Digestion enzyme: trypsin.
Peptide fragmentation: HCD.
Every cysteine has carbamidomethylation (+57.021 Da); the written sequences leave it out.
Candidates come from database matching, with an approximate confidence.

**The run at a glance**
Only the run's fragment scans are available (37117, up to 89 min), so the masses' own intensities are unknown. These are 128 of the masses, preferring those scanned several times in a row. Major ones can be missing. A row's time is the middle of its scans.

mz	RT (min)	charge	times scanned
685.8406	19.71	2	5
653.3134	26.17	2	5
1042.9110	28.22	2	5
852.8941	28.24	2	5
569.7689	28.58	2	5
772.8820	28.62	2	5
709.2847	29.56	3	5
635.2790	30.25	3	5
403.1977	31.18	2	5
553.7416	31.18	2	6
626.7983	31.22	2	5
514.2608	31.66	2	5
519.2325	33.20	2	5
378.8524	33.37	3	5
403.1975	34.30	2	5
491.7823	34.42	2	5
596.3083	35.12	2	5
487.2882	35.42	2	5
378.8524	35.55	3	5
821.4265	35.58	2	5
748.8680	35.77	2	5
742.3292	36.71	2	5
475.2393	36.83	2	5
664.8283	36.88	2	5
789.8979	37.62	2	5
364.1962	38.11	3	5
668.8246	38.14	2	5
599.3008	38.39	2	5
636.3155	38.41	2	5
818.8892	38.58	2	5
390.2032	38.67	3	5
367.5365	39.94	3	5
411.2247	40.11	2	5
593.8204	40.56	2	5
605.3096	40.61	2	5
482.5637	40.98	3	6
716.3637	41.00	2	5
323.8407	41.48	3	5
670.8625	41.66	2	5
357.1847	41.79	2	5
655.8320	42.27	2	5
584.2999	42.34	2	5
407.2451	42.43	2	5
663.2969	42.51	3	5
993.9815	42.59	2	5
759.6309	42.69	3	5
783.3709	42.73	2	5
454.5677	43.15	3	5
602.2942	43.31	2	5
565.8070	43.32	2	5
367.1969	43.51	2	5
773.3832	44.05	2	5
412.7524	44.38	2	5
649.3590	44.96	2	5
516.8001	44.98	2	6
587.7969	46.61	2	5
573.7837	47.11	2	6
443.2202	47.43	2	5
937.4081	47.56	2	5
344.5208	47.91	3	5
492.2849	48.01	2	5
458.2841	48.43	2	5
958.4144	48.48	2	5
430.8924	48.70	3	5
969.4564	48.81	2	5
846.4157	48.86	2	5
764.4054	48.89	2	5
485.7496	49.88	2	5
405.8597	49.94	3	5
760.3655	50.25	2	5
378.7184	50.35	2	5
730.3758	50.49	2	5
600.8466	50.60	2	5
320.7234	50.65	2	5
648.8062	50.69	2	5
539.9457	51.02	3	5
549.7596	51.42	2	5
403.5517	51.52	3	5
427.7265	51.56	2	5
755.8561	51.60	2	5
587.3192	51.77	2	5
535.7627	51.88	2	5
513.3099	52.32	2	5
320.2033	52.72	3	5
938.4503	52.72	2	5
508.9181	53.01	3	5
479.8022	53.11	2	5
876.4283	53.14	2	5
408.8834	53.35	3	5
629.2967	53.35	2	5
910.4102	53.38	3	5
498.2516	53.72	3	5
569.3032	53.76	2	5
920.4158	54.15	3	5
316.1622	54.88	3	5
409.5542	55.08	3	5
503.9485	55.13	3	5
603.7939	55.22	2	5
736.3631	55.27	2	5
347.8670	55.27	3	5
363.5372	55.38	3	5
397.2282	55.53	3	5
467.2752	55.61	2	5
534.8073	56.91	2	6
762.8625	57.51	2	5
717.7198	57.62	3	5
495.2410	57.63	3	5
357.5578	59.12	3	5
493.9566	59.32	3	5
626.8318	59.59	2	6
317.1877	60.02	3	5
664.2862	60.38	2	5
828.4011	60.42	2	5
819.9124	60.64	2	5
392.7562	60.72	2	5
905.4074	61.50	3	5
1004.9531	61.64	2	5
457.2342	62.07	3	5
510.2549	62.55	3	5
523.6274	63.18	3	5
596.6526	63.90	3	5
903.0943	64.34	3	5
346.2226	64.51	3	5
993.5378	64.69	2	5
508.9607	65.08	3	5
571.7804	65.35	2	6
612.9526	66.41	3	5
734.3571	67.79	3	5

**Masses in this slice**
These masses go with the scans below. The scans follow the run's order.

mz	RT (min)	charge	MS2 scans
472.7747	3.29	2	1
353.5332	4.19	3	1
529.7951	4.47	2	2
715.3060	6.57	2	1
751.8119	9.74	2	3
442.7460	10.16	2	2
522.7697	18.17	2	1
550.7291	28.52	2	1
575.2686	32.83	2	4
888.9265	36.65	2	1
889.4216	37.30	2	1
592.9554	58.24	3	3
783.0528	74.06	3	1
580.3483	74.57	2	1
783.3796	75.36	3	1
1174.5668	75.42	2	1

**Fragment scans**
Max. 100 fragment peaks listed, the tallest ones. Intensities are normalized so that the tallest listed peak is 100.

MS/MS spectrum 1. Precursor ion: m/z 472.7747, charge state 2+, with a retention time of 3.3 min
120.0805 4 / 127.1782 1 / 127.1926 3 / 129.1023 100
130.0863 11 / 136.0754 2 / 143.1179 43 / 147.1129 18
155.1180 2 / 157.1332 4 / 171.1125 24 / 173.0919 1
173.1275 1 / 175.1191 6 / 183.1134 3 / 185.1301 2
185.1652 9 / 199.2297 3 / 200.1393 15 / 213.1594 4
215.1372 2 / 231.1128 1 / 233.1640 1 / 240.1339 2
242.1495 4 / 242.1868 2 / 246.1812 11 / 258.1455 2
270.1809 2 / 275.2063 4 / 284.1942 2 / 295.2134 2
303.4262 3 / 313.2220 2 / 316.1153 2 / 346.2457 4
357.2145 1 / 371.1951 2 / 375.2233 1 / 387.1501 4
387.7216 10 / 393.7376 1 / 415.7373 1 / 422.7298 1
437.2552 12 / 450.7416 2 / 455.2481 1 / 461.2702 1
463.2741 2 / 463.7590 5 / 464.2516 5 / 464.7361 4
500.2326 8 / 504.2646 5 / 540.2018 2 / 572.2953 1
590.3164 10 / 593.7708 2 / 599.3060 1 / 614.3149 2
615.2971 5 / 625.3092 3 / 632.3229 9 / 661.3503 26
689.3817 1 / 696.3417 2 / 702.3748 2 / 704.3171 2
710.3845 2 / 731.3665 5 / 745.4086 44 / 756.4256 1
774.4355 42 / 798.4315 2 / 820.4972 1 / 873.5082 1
Call: AVLAEDAKK
Confidence in the match: confident, 99%
Fragment ions: 129.1023 y1-18; 143.1179 a2; 774.4355 y7; 661.3503 y6; 171.1125 b2; 147.1129 y1; 200.1393 internal AK; 437.2552 y8^2; 130.0863 y1-17; 387.7216 y7^2; 590.3164 y5; 185.1652 internal VL-28; 346.2457 y3; 275.2063 y2; 157.1332 internal LA-28; 213.1594 internal VL; 387.1501 internal AEDA; 185.1301 internal LA; 284.1942 b3; 798.4315 b8; 316.1153 internal AED; 461.2702 y4; 599.3060 b6; 572.2953 y5-18; 756.4256 y7-18; 873.5082 y8

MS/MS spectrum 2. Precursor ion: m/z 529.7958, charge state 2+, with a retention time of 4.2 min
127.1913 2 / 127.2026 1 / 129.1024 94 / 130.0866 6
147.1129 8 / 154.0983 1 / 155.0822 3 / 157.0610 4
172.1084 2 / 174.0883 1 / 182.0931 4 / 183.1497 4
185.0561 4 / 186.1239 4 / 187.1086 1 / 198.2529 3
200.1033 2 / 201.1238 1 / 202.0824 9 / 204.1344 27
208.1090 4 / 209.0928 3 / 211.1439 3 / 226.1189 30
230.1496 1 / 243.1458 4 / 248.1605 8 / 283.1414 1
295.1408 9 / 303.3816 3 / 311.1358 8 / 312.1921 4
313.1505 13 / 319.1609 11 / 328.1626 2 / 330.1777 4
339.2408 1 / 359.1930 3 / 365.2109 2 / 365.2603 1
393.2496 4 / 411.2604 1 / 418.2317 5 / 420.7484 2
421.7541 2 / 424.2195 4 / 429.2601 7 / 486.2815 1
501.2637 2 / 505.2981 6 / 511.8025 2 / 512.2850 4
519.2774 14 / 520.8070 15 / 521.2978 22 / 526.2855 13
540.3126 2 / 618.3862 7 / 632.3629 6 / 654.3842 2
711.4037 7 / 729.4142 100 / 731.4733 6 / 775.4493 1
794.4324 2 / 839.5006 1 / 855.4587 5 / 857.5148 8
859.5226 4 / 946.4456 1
Call: SNKPITVDGK
Confidence in the match: confident, 99%
Fragment ions: 729.4142 y7; 129.1024 y1-18; 204.1344 y2; 519.2774 y5; 313.1505 b3-17; 526.2855 internal PITVD; 319.1609 y3; 202.0824 b2; 857.5148 y8; 147.1129 y1; 711.4037 y7-18; 429.2601 y8^2; 130.0866 y1-17; 632.3629 y6; 418.2317 y4; 855.4587 b8; 312.1921 internal PIT; 243.1458 internal NK; 186.1239 y2-18; 183.1497 internal PI-28; 185.0561 b2-17; 330.1777 b3; 211.1439 internal PI; 501.2637 y5-18; 365.2109 y7^2; 540.3126 b5; 420.7484 y8-17^2; 201.1238 internal TV; 486.2815 y9^2; 174.0883 a2; 411.2604 internal PITV; 839.5006 y8-18; 339.2408 internal KPI; 187.1086 y2-17
Apparently also in the isolation window: QAQIIKETK/2 at m/z 529.81, with 200.1033 b2; 248.1605 y2; 328.1626 b3; 505.2981 y4; 618.3862 y5; 859.5226 y7

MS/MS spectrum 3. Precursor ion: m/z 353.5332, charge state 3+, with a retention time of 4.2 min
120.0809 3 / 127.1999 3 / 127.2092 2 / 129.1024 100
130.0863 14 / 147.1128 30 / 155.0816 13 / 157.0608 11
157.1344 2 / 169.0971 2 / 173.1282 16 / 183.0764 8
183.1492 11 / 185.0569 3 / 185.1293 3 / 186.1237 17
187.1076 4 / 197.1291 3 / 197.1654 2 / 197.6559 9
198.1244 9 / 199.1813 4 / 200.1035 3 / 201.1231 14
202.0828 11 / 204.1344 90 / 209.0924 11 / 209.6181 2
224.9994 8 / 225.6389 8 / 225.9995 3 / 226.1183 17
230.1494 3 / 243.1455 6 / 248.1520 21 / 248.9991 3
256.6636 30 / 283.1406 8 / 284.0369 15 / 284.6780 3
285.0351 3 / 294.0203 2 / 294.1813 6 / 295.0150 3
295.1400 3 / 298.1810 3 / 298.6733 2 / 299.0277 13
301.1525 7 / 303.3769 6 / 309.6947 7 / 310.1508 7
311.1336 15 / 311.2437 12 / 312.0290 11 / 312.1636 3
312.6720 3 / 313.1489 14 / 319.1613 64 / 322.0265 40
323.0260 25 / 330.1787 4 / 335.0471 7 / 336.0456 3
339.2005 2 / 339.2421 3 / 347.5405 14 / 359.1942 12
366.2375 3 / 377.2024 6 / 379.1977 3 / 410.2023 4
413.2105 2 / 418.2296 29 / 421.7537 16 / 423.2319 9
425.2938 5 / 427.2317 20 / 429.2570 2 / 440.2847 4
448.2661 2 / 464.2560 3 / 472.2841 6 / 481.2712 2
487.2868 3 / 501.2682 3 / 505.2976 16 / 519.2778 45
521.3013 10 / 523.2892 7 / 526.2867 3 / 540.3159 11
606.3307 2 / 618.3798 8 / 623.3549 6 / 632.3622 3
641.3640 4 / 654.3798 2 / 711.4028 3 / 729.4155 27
Same neutral mass as scan 2, at another charge and at about the same time. Shared peaks include scan 2's y1, y2, y3, y4, y5, y6, y7 and y8^2.
Call: SNKPITVDGK
Confidence in the match: confident, 99%
Fragment ions: 129.1024 y1-18; 204.1344 y2; 319.1613 y3; 519.2778 y5; 147.1128 y1; 418.2296 y4; 729.4155 y7; 427.2317 b4; 186.1237 y2-18; 130.0863 y1-17; 313.1489 b3-17; 202.0828 b2; 540.3159 b5; 523.2892 b5-17; 301.1525 y3-18; 623.3549 b6-18; 641.3640 b6; 187.1076 y2-17; 440.2847 internal KPIT; 410.2023 b4-17; 330.1787 b3; 632.3622 y6; 185.0569 b2-17; 312.1636 b3-18; 526.2867 internal PITVD; 312.6720 b6-17^2; 711.4028 y7-18; 339.2421 internal KPI; 501.2682 y5-18; 209.6181 y4^2; 429.2570 y8^2

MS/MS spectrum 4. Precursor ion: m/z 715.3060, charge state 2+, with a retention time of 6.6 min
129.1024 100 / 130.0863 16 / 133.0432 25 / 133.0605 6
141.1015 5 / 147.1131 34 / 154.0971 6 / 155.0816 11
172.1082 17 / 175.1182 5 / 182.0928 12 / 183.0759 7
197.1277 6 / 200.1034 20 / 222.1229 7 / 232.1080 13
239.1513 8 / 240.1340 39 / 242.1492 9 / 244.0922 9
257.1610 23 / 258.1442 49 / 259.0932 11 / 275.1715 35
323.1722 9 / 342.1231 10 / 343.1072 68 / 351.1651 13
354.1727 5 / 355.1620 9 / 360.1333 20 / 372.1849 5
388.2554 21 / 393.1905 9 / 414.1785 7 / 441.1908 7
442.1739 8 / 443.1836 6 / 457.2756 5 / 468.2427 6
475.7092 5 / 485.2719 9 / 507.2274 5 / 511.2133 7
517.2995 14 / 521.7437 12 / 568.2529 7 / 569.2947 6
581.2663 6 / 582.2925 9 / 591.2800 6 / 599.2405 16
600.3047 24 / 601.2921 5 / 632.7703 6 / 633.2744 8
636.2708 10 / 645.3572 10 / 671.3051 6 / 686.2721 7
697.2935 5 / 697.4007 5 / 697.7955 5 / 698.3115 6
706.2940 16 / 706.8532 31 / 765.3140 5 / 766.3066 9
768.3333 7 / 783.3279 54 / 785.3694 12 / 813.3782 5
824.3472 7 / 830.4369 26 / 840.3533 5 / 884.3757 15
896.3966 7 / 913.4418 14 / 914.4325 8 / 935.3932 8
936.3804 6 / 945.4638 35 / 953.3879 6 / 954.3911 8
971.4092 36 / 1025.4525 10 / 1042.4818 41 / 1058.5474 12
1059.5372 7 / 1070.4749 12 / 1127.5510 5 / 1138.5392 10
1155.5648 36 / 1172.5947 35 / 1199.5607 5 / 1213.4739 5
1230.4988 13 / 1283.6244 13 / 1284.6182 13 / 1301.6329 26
Call: QACVSTPSHANEE
Confidence in the match: confident, 99%
Fragment ions: 343.1072 b3-17; 783.3279 y7; 971.4092 y9; 133.0432 immonium C(cam); 200.1034 b2; 360.1333 b3; 172.1082 a2; 706.2940 prec-18^2; 599.2405 y5; 884.3757 y8; 1230.4988 y11; 1070.4749 y10; 182.0928 b2-18; 259.0932 y2-18; 636.2708 internal PSHANE; 342.1231 b3-18; 393.1905 internal PSHA; 766.3066 y7-17; 954.3911 y9-17; 633.2744 b12-17^2; 442.1739 b4-17; 568.2529 b11-18^2; 441.1908 b4-18; 686.2721 y6; 183.0759 b2-17; 953.3879 y9-18; 632.7703 b12-18^2; 507.2274 internal PSHAN; 475.7092 b9-18^2; 765.3140 y7-18; 1213.4739 y11-17

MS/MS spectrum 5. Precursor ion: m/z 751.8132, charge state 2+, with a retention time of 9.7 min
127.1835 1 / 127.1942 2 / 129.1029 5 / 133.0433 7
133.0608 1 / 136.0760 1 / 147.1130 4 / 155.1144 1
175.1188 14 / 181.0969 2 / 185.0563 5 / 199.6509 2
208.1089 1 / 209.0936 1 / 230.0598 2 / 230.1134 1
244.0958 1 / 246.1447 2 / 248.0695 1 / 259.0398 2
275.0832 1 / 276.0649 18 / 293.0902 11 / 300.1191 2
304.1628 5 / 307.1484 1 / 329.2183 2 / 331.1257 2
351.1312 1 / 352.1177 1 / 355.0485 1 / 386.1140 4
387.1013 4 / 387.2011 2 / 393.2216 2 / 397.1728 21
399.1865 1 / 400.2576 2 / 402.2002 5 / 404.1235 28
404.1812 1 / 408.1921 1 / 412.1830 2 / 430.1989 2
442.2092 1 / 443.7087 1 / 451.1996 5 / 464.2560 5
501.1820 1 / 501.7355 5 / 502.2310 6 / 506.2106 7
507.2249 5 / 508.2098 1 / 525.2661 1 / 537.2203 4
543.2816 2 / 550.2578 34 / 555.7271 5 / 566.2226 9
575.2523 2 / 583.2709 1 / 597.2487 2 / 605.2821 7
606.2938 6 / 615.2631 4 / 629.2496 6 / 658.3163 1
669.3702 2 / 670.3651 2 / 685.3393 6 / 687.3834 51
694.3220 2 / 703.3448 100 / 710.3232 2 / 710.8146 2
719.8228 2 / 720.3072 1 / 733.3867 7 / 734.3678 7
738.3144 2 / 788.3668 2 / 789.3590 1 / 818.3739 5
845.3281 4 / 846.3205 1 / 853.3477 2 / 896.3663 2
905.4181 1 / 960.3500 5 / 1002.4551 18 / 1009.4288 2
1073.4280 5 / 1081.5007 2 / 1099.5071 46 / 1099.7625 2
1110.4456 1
Call: CDQPPSDPPTCTK
Confidence in the match: confident, 99%
Fragment ions: 703.3448 y6; 1099.5071 y10; 550.2578 y10^2; 404.1235 b3; 397.1728 internal PPSD; 1002.4551 y9; 276.0649 b2; 605.2821 y11-18^2; 133.0433 a1; 685.3393 y6-18; 606.2938 y5; 501.7355 y9^2; 129.1029 y1-18; 818.3739 y7; 387.1013 b3-17; 386.1140 b3-18; 147.1130 y1; 300.1191 internal PSD; 1081.5007 y10-18; 501.1820 b4; 408.1921 y3; 248.0695 a2

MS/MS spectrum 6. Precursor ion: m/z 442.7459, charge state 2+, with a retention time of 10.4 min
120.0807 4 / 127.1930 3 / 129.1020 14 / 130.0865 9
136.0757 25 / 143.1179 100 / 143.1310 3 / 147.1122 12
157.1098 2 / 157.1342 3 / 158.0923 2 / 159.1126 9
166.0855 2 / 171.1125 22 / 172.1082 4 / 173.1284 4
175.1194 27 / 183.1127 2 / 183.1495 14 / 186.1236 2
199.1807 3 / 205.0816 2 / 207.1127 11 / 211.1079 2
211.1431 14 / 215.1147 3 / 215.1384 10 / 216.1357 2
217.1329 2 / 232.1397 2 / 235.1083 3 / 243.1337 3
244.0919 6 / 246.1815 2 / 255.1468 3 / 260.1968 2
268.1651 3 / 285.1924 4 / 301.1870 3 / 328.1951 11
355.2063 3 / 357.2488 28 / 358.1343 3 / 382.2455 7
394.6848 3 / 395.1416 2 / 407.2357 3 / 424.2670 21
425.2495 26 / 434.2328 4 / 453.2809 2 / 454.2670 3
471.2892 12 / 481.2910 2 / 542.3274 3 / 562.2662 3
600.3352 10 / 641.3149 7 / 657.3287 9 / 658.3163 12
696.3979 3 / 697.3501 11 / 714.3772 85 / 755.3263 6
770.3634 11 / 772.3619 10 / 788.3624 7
Call: AVNENPLK
Confidence in the match: confident, 99%
Fragment ions: 143.1179 a2; 714.3772 y6; 357.2488 y3; 171.1125 b2; 129.1020 y1-18; 211.1431 internal PL; 183.1495 internal PL-28; 471.2892 y4; 147.1122 y1; 697.3501 y6-17; 600.3352 y5; 130.0865 y1-17; 244.0919 internal NE; 434.2328 prec-17^2; 358.1343 internal NEN; 454.2670 y4-17; 453.2809 y4-18; 260.1968 y2

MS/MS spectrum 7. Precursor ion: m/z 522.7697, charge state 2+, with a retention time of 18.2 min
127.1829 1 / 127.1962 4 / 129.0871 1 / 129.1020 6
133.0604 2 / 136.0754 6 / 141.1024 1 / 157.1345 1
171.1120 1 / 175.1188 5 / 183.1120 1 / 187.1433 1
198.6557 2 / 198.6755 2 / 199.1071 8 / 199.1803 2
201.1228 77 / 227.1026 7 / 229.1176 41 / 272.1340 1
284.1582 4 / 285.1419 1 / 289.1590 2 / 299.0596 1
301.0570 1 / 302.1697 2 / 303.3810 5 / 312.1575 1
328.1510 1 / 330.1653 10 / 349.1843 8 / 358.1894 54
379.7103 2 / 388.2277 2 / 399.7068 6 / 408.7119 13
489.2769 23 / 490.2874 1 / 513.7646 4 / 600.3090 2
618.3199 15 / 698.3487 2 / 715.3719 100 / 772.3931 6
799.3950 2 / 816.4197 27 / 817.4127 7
Call: DITPETVNR
Confidence in the match: confident, 99%
Fragment ions: 715.3719 y6; 201.1228 a2; 358.1894 y6^2; 229.1176 b2; 816.4197 y7; 489.2769 y4; 618.3199 y5; 408.7119 y7^2; 330.1653 b3; 199.1071 internal TP; 349.1843 y6-18^2; 227.1026 internal PE; 399.7068 y7-18^2; 175.1188 y1; 513.7646 prec-18^2; 289.1590 y2; 388.2277 y3; 600.3090 y5-18; 302.1697 a3; 698.3487 y6-17; 799.3950 y7-17; 328.1510 internal TPE; 312.1575 b3-18; 171.1120 internal TP-28; 272.1340 y2-17

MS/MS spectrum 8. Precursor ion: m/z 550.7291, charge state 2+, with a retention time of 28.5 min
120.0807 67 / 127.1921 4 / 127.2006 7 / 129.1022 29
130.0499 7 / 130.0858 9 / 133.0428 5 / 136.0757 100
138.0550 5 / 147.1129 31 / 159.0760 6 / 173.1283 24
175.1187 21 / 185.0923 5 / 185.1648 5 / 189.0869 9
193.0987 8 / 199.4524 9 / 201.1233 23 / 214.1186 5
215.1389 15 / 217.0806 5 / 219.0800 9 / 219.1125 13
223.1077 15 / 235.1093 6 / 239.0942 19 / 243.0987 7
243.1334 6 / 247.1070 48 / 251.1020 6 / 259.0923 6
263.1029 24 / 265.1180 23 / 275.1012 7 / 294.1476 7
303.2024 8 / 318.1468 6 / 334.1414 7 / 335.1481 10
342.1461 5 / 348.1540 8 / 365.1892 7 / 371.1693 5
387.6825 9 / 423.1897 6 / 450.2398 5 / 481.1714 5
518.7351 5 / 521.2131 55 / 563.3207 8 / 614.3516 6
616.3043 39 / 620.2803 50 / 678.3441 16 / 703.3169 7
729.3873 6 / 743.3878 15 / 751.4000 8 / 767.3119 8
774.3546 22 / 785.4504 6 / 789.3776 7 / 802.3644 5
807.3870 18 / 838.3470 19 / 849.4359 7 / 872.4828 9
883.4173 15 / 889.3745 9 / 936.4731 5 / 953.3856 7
Call: unknown

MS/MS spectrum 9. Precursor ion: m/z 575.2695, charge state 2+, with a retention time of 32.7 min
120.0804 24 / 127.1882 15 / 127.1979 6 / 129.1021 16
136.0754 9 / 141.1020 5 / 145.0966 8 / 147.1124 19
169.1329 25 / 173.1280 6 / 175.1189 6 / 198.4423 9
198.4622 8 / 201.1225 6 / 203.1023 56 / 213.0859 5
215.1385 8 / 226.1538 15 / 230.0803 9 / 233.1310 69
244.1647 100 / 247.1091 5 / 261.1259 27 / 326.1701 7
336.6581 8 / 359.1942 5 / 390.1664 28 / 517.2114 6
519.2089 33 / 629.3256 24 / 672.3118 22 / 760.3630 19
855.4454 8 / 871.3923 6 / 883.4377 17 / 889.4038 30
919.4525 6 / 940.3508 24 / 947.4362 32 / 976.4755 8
Call: M[Oxidation]IEMGAAADPK
Confidence in the match: likely, 80%
Competing matches: M[Oxidation]IEMGAAAN[Deamidated]PK - unlikely, 10%
Fragment ions for the first candidate: 244.1647 y2; 233.1310 a2; 889.4038 y9; 390.1664 b3; 261.1259 b2; 629.3256 y7; 760.3630 y8; 147.1124 y1; 129.1021 y1-18; 226.1538 y2-18; 326.1701 b3-64; 871.3923 y9-18; 213.0859 internal DP; 359.1942 y3

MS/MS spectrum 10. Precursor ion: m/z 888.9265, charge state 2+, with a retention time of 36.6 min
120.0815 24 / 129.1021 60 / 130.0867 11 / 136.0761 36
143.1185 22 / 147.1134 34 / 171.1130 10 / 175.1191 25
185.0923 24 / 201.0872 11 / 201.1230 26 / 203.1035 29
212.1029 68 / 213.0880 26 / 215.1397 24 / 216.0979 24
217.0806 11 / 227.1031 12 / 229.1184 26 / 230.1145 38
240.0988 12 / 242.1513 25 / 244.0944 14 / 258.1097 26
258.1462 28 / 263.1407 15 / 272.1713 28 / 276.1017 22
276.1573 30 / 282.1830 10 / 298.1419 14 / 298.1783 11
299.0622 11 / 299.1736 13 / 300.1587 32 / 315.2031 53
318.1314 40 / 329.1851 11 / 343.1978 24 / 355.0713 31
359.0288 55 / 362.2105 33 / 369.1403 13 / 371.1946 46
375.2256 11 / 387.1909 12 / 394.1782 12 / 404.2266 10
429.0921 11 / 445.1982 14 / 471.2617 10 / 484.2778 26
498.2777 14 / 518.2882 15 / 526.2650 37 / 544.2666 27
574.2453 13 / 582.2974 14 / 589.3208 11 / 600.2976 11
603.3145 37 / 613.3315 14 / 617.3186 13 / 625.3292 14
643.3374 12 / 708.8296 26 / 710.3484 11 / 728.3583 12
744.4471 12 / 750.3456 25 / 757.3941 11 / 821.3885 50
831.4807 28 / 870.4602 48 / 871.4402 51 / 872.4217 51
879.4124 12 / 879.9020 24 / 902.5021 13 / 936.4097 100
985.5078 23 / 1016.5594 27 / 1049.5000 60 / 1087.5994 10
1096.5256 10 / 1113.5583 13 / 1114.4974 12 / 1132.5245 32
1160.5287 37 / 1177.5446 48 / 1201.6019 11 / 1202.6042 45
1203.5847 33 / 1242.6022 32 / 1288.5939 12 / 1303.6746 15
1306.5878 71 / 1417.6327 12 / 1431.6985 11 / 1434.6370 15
Call: ATGLQEQIDAM[Oxidation]GGNVEK
Confidence in the match: confident, 99%
Fragment ions: 936.4097 y9; 1306.5878 y12; 212.1029 b3-18; 1049.5000 y10; 129.1021 y1-18; 315.2031 a4; 821.3885 y8; 1177.5446 y11; 371.1946 internal LQE; 230.1145 b3; 603.3145 y6; 1160.5287 y11-17; 147.1134 y1; 300.1587 internal IDA; 1242.6022 y12-64; 276.1573 y2; 258.1462 y2-18; 708.8296 y13-18^2; 750.3456 y7; 343.1978 b4; 276.1017 internal AM[Oxidation]G; 1434.6370 y13; 582.2974 b6-18; 1113.5583 y11-64; 299.1736 internal GLQ; 1288.5939 b13; 728.3583 b7; 1417.6327 y13-17; 375.2256 y3; 600.2976 b6; 710.3484 b7-18; 130.0867 y1-17; 471.2617 b5

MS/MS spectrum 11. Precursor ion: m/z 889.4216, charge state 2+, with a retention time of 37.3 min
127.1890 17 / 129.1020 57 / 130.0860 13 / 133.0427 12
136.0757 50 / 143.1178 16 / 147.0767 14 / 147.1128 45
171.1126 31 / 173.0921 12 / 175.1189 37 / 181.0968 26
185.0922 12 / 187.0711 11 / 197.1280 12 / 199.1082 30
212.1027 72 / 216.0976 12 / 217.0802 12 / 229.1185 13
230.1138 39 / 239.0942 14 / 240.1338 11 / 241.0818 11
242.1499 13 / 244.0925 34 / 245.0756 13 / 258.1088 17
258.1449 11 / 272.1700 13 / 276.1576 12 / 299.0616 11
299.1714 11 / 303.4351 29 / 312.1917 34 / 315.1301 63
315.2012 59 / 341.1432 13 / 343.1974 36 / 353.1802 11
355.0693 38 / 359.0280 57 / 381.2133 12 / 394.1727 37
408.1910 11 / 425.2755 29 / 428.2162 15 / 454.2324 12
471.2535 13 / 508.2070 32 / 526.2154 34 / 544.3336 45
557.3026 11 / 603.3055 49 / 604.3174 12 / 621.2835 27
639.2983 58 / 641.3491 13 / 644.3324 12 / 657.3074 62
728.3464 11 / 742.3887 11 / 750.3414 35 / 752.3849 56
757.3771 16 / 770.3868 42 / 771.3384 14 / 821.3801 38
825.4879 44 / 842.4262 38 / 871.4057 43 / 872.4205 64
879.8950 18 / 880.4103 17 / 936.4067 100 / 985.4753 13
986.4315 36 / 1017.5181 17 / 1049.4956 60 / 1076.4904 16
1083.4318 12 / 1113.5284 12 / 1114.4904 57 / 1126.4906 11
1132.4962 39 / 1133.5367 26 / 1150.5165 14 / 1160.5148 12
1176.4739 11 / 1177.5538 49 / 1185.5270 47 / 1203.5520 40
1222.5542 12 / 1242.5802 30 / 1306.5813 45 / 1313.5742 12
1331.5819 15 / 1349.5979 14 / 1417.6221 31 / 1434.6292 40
Call: ATGLQEQIDAM[Oxidation]GGNVEK picked at isotope +1
Confidence in the match: confident, 99%
Fragment ions: 936.4067 y9; 212.1027 b3-18; 1049.4956 y10; 315.2012 a4; 129.1020 y1-18; 1177.5538 y11; 603.3055 y6; 1306.5813 y12; 147.1128 y1; 1434.6292 y13; 230.1138 b3; 821.3801 y8; 343.1974 b4; 750.3414 y7; 1417.6221 y13-17; 880.4103 prec-17^2; 757.3771 y8-64; 428.2162 internal GLQE; 471.2535 b5; 130.0860 y1-17; 1160.5148 y11-17; 454.2324 b5-17; 276.1576 y2; 173.0921 b2; 258.1449 y2-18; 728.3464 b7; 299.1714 internal GLQ

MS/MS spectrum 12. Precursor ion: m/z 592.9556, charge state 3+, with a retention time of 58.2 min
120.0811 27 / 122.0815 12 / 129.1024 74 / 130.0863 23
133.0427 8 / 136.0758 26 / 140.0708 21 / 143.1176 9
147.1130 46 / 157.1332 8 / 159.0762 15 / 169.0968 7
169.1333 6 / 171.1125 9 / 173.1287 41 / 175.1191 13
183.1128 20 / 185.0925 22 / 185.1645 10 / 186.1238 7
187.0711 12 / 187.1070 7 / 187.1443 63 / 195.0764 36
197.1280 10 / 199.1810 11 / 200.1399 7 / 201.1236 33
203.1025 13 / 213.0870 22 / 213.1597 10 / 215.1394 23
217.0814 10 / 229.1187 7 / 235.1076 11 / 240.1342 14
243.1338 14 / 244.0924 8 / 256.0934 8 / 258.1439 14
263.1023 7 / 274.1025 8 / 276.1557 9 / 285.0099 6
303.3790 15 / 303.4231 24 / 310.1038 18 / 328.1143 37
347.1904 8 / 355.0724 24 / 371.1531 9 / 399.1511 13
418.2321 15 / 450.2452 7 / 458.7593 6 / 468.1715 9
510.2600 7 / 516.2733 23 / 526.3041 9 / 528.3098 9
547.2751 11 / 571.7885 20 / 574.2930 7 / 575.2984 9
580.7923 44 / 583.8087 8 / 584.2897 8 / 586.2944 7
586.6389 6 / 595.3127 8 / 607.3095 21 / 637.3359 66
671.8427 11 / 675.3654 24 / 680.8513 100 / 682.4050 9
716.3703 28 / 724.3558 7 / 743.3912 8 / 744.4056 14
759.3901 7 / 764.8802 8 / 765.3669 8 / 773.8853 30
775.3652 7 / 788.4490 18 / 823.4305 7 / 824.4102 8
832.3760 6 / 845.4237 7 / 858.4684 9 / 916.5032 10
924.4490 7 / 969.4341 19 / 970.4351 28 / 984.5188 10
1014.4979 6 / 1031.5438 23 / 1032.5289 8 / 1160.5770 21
Call: ETDASLEDQLKEAAEK
Confidence in the match: confident, 99%
Fragment ions: 680.8513 y12^2; 129.1024 y1-18; 637.3359 y11^2; 147.1130 y1; 580.7923 y10^2; 173.1287 internal SL-28; 328.1143 b3-18; 201.1236 internal SL; 773.8853 y14^2; 716.3703 y13^2; 675.3654 y6; 516.2733 y9^2; 1031.5438 y9; 130.0863 y1-17; 215.1394 internal LE-28; 213.0870 b2-18; 1160.5770 y10; 183.1128 internal SL-18; 571.7885 y10-18^2; 788.4490 y7; 418.2321 y4; 159.0762 internal AS; 243.1338 internal LE; 258.1439 y2-18; 203.1025 a2; 399.1511 b4-18; 187.0711 internal DA; 547.2751 y5; 671.8427 y12-18^2; 217.0814 internal TD; 916.5032 y8; 276.1557 y2; 765.3669 y14-17^2; 824.4102 y15^2; 244.0924 internal DQ; 347.1904 y3; 274.1025 internal DAS; 764.8802 y14-18^2; 256.0934 internal DAS-18; 450.2452 y8-17^2; 1014.4979 y9-17; 458.7593 y8^2

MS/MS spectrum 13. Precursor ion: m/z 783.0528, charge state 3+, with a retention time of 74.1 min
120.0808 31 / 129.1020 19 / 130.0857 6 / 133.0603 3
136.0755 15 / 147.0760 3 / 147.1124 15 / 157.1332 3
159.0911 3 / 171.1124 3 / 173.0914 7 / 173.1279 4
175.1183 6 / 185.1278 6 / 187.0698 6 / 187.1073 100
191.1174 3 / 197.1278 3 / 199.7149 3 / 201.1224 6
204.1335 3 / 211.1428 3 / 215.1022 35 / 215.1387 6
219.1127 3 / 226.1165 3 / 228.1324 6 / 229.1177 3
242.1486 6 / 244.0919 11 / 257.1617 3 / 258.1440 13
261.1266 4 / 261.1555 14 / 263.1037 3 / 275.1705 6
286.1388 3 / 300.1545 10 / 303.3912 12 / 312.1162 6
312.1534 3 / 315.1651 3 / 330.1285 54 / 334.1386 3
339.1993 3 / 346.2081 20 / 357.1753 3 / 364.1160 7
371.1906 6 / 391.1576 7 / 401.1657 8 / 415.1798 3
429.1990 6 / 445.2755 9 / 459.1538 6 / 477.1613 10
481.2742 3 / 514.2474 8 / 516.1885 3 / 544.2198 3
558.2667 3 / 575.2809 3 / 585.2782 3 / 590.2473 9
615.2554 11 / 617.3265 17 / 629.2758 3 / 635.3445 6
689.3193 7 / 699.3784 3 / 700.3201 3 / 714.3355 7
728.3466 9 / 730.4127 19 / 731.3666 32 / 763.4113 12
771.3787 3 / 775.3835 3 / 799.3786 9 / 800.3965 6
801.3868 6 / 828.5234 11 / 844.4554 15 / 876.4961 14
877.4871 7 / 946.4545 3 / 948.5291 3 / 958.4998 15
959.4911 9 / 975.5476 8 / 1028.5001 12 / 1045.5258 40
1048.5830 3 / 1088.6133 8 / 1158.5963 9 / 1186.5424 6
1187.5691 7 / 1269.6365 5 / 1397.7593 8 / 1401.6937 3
Call: DVDVDALAFDQLSNLNGDVAQK
Confidence in the match: confident, 99%
Fragment ions: 187.1073 a2; 330.1285 b3; 1045.5258 y10; 215.1022 b2; 731.3666 y7; 120.0808 immonium F; 346.2081 y3; 129.1020 y1-18; 617.3265 y6; 147.1124 y1; 844.4554 y8; 958.4998 y9; 258.1440 y2-17; 1028.5001 y10-17; 615.2554 b6; 244.0919 internal DQ; 300.1545 internal DAL; 445.2755 y4; 1158.5963 y11; 728.3466 b7; 799.3786 b8; 401.1657 internal DVDA; 391.1576 internal FDQ; 714.3355 y7-17; 185.1278 internal AL; 242.1486 internal QL; 228.1324 internal NL; 801.3868 y15-18^2; 312.1162 b3-18; 130.0857 y1-17; 371.1906 internal DALA; 275.1705 y2; 429.1990 b4; 201.1224 internal LS; 187.0698 internal DA; 1269.6365 y12-17; 173.1279 internal LS-28; 357.1753 internal DQL; 219.1127 internal AF; 1401.6937 y13; 171.1124 internal VA; 334.1386 internal AFD; 191.1174 internal AF-28; 544.2198 b5; 946.4545 b9; 257.1617 y2-18; 286.1388 internal VDA; 157.1332 internal AL-28; 315.1651 internal LSN; 263.1037 internal FD

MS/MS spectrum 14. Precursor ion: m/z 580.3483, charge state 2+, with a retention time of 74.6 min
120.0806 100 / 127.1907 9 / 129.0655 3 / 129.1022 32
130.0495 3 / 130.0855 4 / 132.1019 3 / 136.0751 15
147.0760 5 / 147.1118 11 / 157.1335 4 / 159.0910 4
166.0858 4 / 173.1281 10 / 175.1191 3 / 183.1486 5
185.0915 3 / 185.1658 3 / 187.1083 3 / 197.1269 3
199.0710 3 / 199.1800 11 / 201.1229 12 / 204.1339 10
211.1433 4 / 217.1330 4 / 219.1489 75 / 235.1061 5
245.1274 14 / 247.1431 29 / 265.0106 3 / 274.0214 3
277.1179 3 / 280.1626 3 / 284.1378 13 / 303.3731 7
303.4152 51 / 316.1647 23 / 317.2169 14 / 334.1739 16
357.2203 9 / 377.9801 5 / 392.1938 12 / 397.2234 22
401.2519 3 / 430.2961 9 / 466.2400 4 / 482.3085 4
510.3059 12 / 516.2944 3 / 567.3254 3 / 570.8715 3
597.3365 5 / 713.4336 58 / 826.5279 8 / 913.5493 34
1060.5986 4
Call: VFSLPWLIGK
Confidence in the match: confident, 99%
Fragment ions: 120.0806 immonium F; 219.1489 a2; 713.4336 y6; 913.5493 y8; 129.1022 y1-18; 247.1431 b2; 316.1647 b3-18; 397.2234 internal LPW; 334.1739 b3; 317.2169 y3; 284.1378 internal PW; 510.3059 internal LPWL; 201.1229 internal SL; 147.1118 y1; 173.1281 internal SL-28; 204.1339 y2; 430.2961 y4; 357.2203 y6^2; 826.5279 y7; 183.1486 internal LP-28; 235.1061 internal FS; 211.1433 internal LP; 130.0855 y1-17; 159.0910 immonium W; 1060.5986 y9; 567.3254 internal PWLIG; 187.1083 y2-17

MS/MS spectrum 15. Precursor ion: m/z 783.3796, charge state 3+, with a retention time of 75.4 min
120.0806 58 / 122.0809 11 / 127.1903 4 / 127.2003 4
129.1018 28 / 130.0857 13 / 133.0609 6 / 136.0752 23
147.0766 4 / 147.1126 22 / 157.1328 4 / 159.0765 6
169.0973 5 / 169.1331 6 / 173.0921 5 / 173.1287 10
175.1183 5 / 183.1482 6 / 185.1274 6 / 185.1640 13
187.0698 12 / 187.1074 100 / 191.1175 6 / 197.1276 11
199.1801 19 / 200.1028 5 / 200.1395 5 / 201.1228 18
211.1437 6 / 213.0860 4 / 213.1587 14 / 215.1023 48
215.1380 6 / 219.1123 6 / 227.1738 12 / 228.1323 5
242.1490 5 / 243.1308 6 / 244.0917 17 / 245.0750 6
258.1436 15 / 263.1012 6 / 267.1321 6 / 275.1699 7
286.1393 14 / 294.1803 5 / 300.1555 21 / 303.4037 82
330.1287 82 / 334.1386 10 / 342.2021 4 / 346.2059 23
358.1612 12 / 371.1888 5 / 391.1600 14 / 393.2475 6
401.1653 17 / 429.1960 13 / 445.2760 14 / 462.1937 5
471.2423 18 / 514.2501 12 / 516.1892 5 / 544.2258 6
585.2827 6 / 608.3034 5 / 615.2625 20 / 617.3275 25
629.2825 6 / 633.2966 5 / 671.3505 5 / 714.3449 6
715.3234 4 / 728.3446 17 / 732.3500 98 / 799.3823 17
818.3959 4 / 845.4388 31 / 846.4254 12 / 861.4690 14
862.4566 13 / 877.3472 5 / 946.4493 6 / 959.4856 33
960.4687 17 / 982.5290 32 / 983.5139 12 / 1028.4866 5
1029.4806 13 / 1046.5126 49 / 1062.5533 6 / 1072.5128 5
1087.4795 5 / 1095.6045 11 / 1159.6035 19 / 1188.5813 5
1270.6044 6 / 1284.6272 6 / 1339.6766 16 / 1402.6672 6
Against scan 13, this peptide measures about 0.98 Da heavier. The peaks in common include that scan's b7, b8, b9, y1, y2, y3, y4 and y6. Shifted by that mass: scan 13's y7 to 732.3500, y8 to 845.4388, y9 to 959.4856, y10 to 1046.5126, y13 to 1402.6672.
Call: DVDVDALAFDQLSNLN[Deamidated]GDVAQK
Confidence in the match: confident, 99%
Fragment ions: 187.1074 a2; 732.3500 y7; 330.1287 b3; 120.0806 immonium F; 1046.5126 y10; 215.1023 b2; 959.4856 y9; 845.4388 y8; 129.1018 y1-18; 617.3275 y6; 346.2059 y3; 147.1126 y1; 300.1555 y6-18^2; 615.2625 b6; 1159.6035 y11; 201.1228 internal LS; 471.2423 y9-18^2; 244.0917 internal DQ; 799.3823 b8; 401.1653 internal DVDA; 960.4687 y18^2; 728.3446 b7; 258.1436 y2-17; 391.1600 internal FDQ; 286.1393 internal VDA; 445.2760 y4; 1029.4806 y10-17; 429.1960 b4; 130.0857 y1-17; 358.1612 y7-17^2; 187.0698 internal DA; 334.1386 internal AFD; 173.1287 internal LS-28; 275.1699 y2; 1270.6044 y12-17; 714.3449 y7-18; 185.1274 internal AL; 263.1012 internal FD; 946.4493 b9; 159.0765 internal DA-28; 1402.6672 y13; 544.2258 b5; 219.1123 internal AF; 191.1175 internal AF-28; 1284.6272 b12-18; 371.1888 internal DALA; 242.1490 internal QL; 200.1395 internal NL-28; 200.1028 internal AQ; 228.1323 internal NL; 1028.4866 y10-18; 157.1328 internal AL-28; 715.3234 y7-17

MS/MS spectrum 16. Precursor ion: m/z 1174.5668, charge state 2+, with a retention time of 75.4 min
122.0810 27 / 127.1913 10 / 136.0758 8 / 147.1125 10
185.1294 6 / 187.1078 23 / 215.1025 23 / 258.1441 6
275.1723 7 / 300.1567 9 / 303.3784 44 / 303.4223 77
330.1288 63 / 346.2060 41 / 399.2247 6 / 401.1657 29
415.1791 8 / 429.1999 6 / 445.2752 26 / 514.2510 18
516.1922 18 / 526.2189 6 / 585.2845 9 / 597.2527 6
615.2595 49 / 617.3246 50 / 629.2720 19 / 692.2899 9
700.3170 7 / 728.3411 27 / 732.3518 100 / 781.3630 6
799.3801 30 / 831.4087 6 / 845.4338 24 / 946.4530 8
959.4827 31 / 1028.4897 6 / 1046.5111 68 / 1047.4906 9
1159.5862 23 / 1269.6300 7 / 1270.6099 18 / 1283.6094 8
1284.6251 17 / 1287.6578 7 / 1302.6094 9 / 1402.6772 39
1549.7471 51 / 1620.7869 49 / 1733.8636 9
Same neutral mass as scan 15, at another charge and at about the same time. Shared peaks include scan 15's y4, y6, y7, y8, y9, y10, y11 and y13.
Call: DVDVDALAFDQLSNLN[Deamidated]GDVAQK
Confidence in the match: confident, 99%
Fragment ions: 732.3518 y7; 1046.5111 y10; 330.1288 b3; 1549.7471 y14; 617.3246 y6; 1620.7869 y15; 615.2595 b6; 346.2060 y3; 1402.6772 y13; 959.4827 y9; 799.3801 b8; 401.1657 internal DVDA; 728.3411 b7; 445.2752 y4; 845.4338 y8; 1159.5862 y11; 187.1078 a2; 215.1025 b2; 1270.6099 y12-17; 147.1125 y1; 1733.8636 y16; 300.1567 internal DAL; 1302.6094 b12; 946.4530 b9; 275.1723 y2; 1287.6578 y12; 1269.6300 y12-18; 1028.4897 y10-18; 429.1999 b4; 597.2527 b6-18; 781.3630 b8-18; 258.1441 y2-17; 185.1294 internal AL; 399.2247 internal VDAL; 526.2189 b5-18

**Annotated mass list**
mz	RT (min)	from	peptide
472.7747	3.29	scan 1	AVLAEDAKK
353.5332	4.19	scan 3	SNKPITVDGK
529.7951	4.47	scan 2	SNKPITVDGK
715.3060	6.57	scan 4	QACVSTPSHANEE
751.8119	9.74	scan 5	CDQPPSDPPTCTK
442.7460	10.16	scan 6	AVNENPLK
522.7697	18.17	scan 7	DITPETVNR
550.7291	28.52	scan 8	unlabelled
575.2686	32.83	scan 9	M[Oxidation]IEMGAAADPK (uncertain)
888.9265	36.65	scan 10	ATGLQEQIDAM[Oxidation]GGNVEK
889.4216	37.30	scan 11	ATGLQEQIDAM[Oxidation]GGNVEK picked at isotope +1
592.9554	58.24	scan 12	ETDASLEDQLKEAAEK
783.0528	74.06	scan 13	DVDVDALAFDQLSNLNGDVAQK
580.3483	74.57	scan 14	VFSLPWLIGK
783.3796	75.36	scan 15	DVDVDALAFDQLSNLN[Deamidated]GDVAQK
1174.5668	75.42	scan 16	DVDVDALAFDQLSNLN[Deamidated]GDVAQK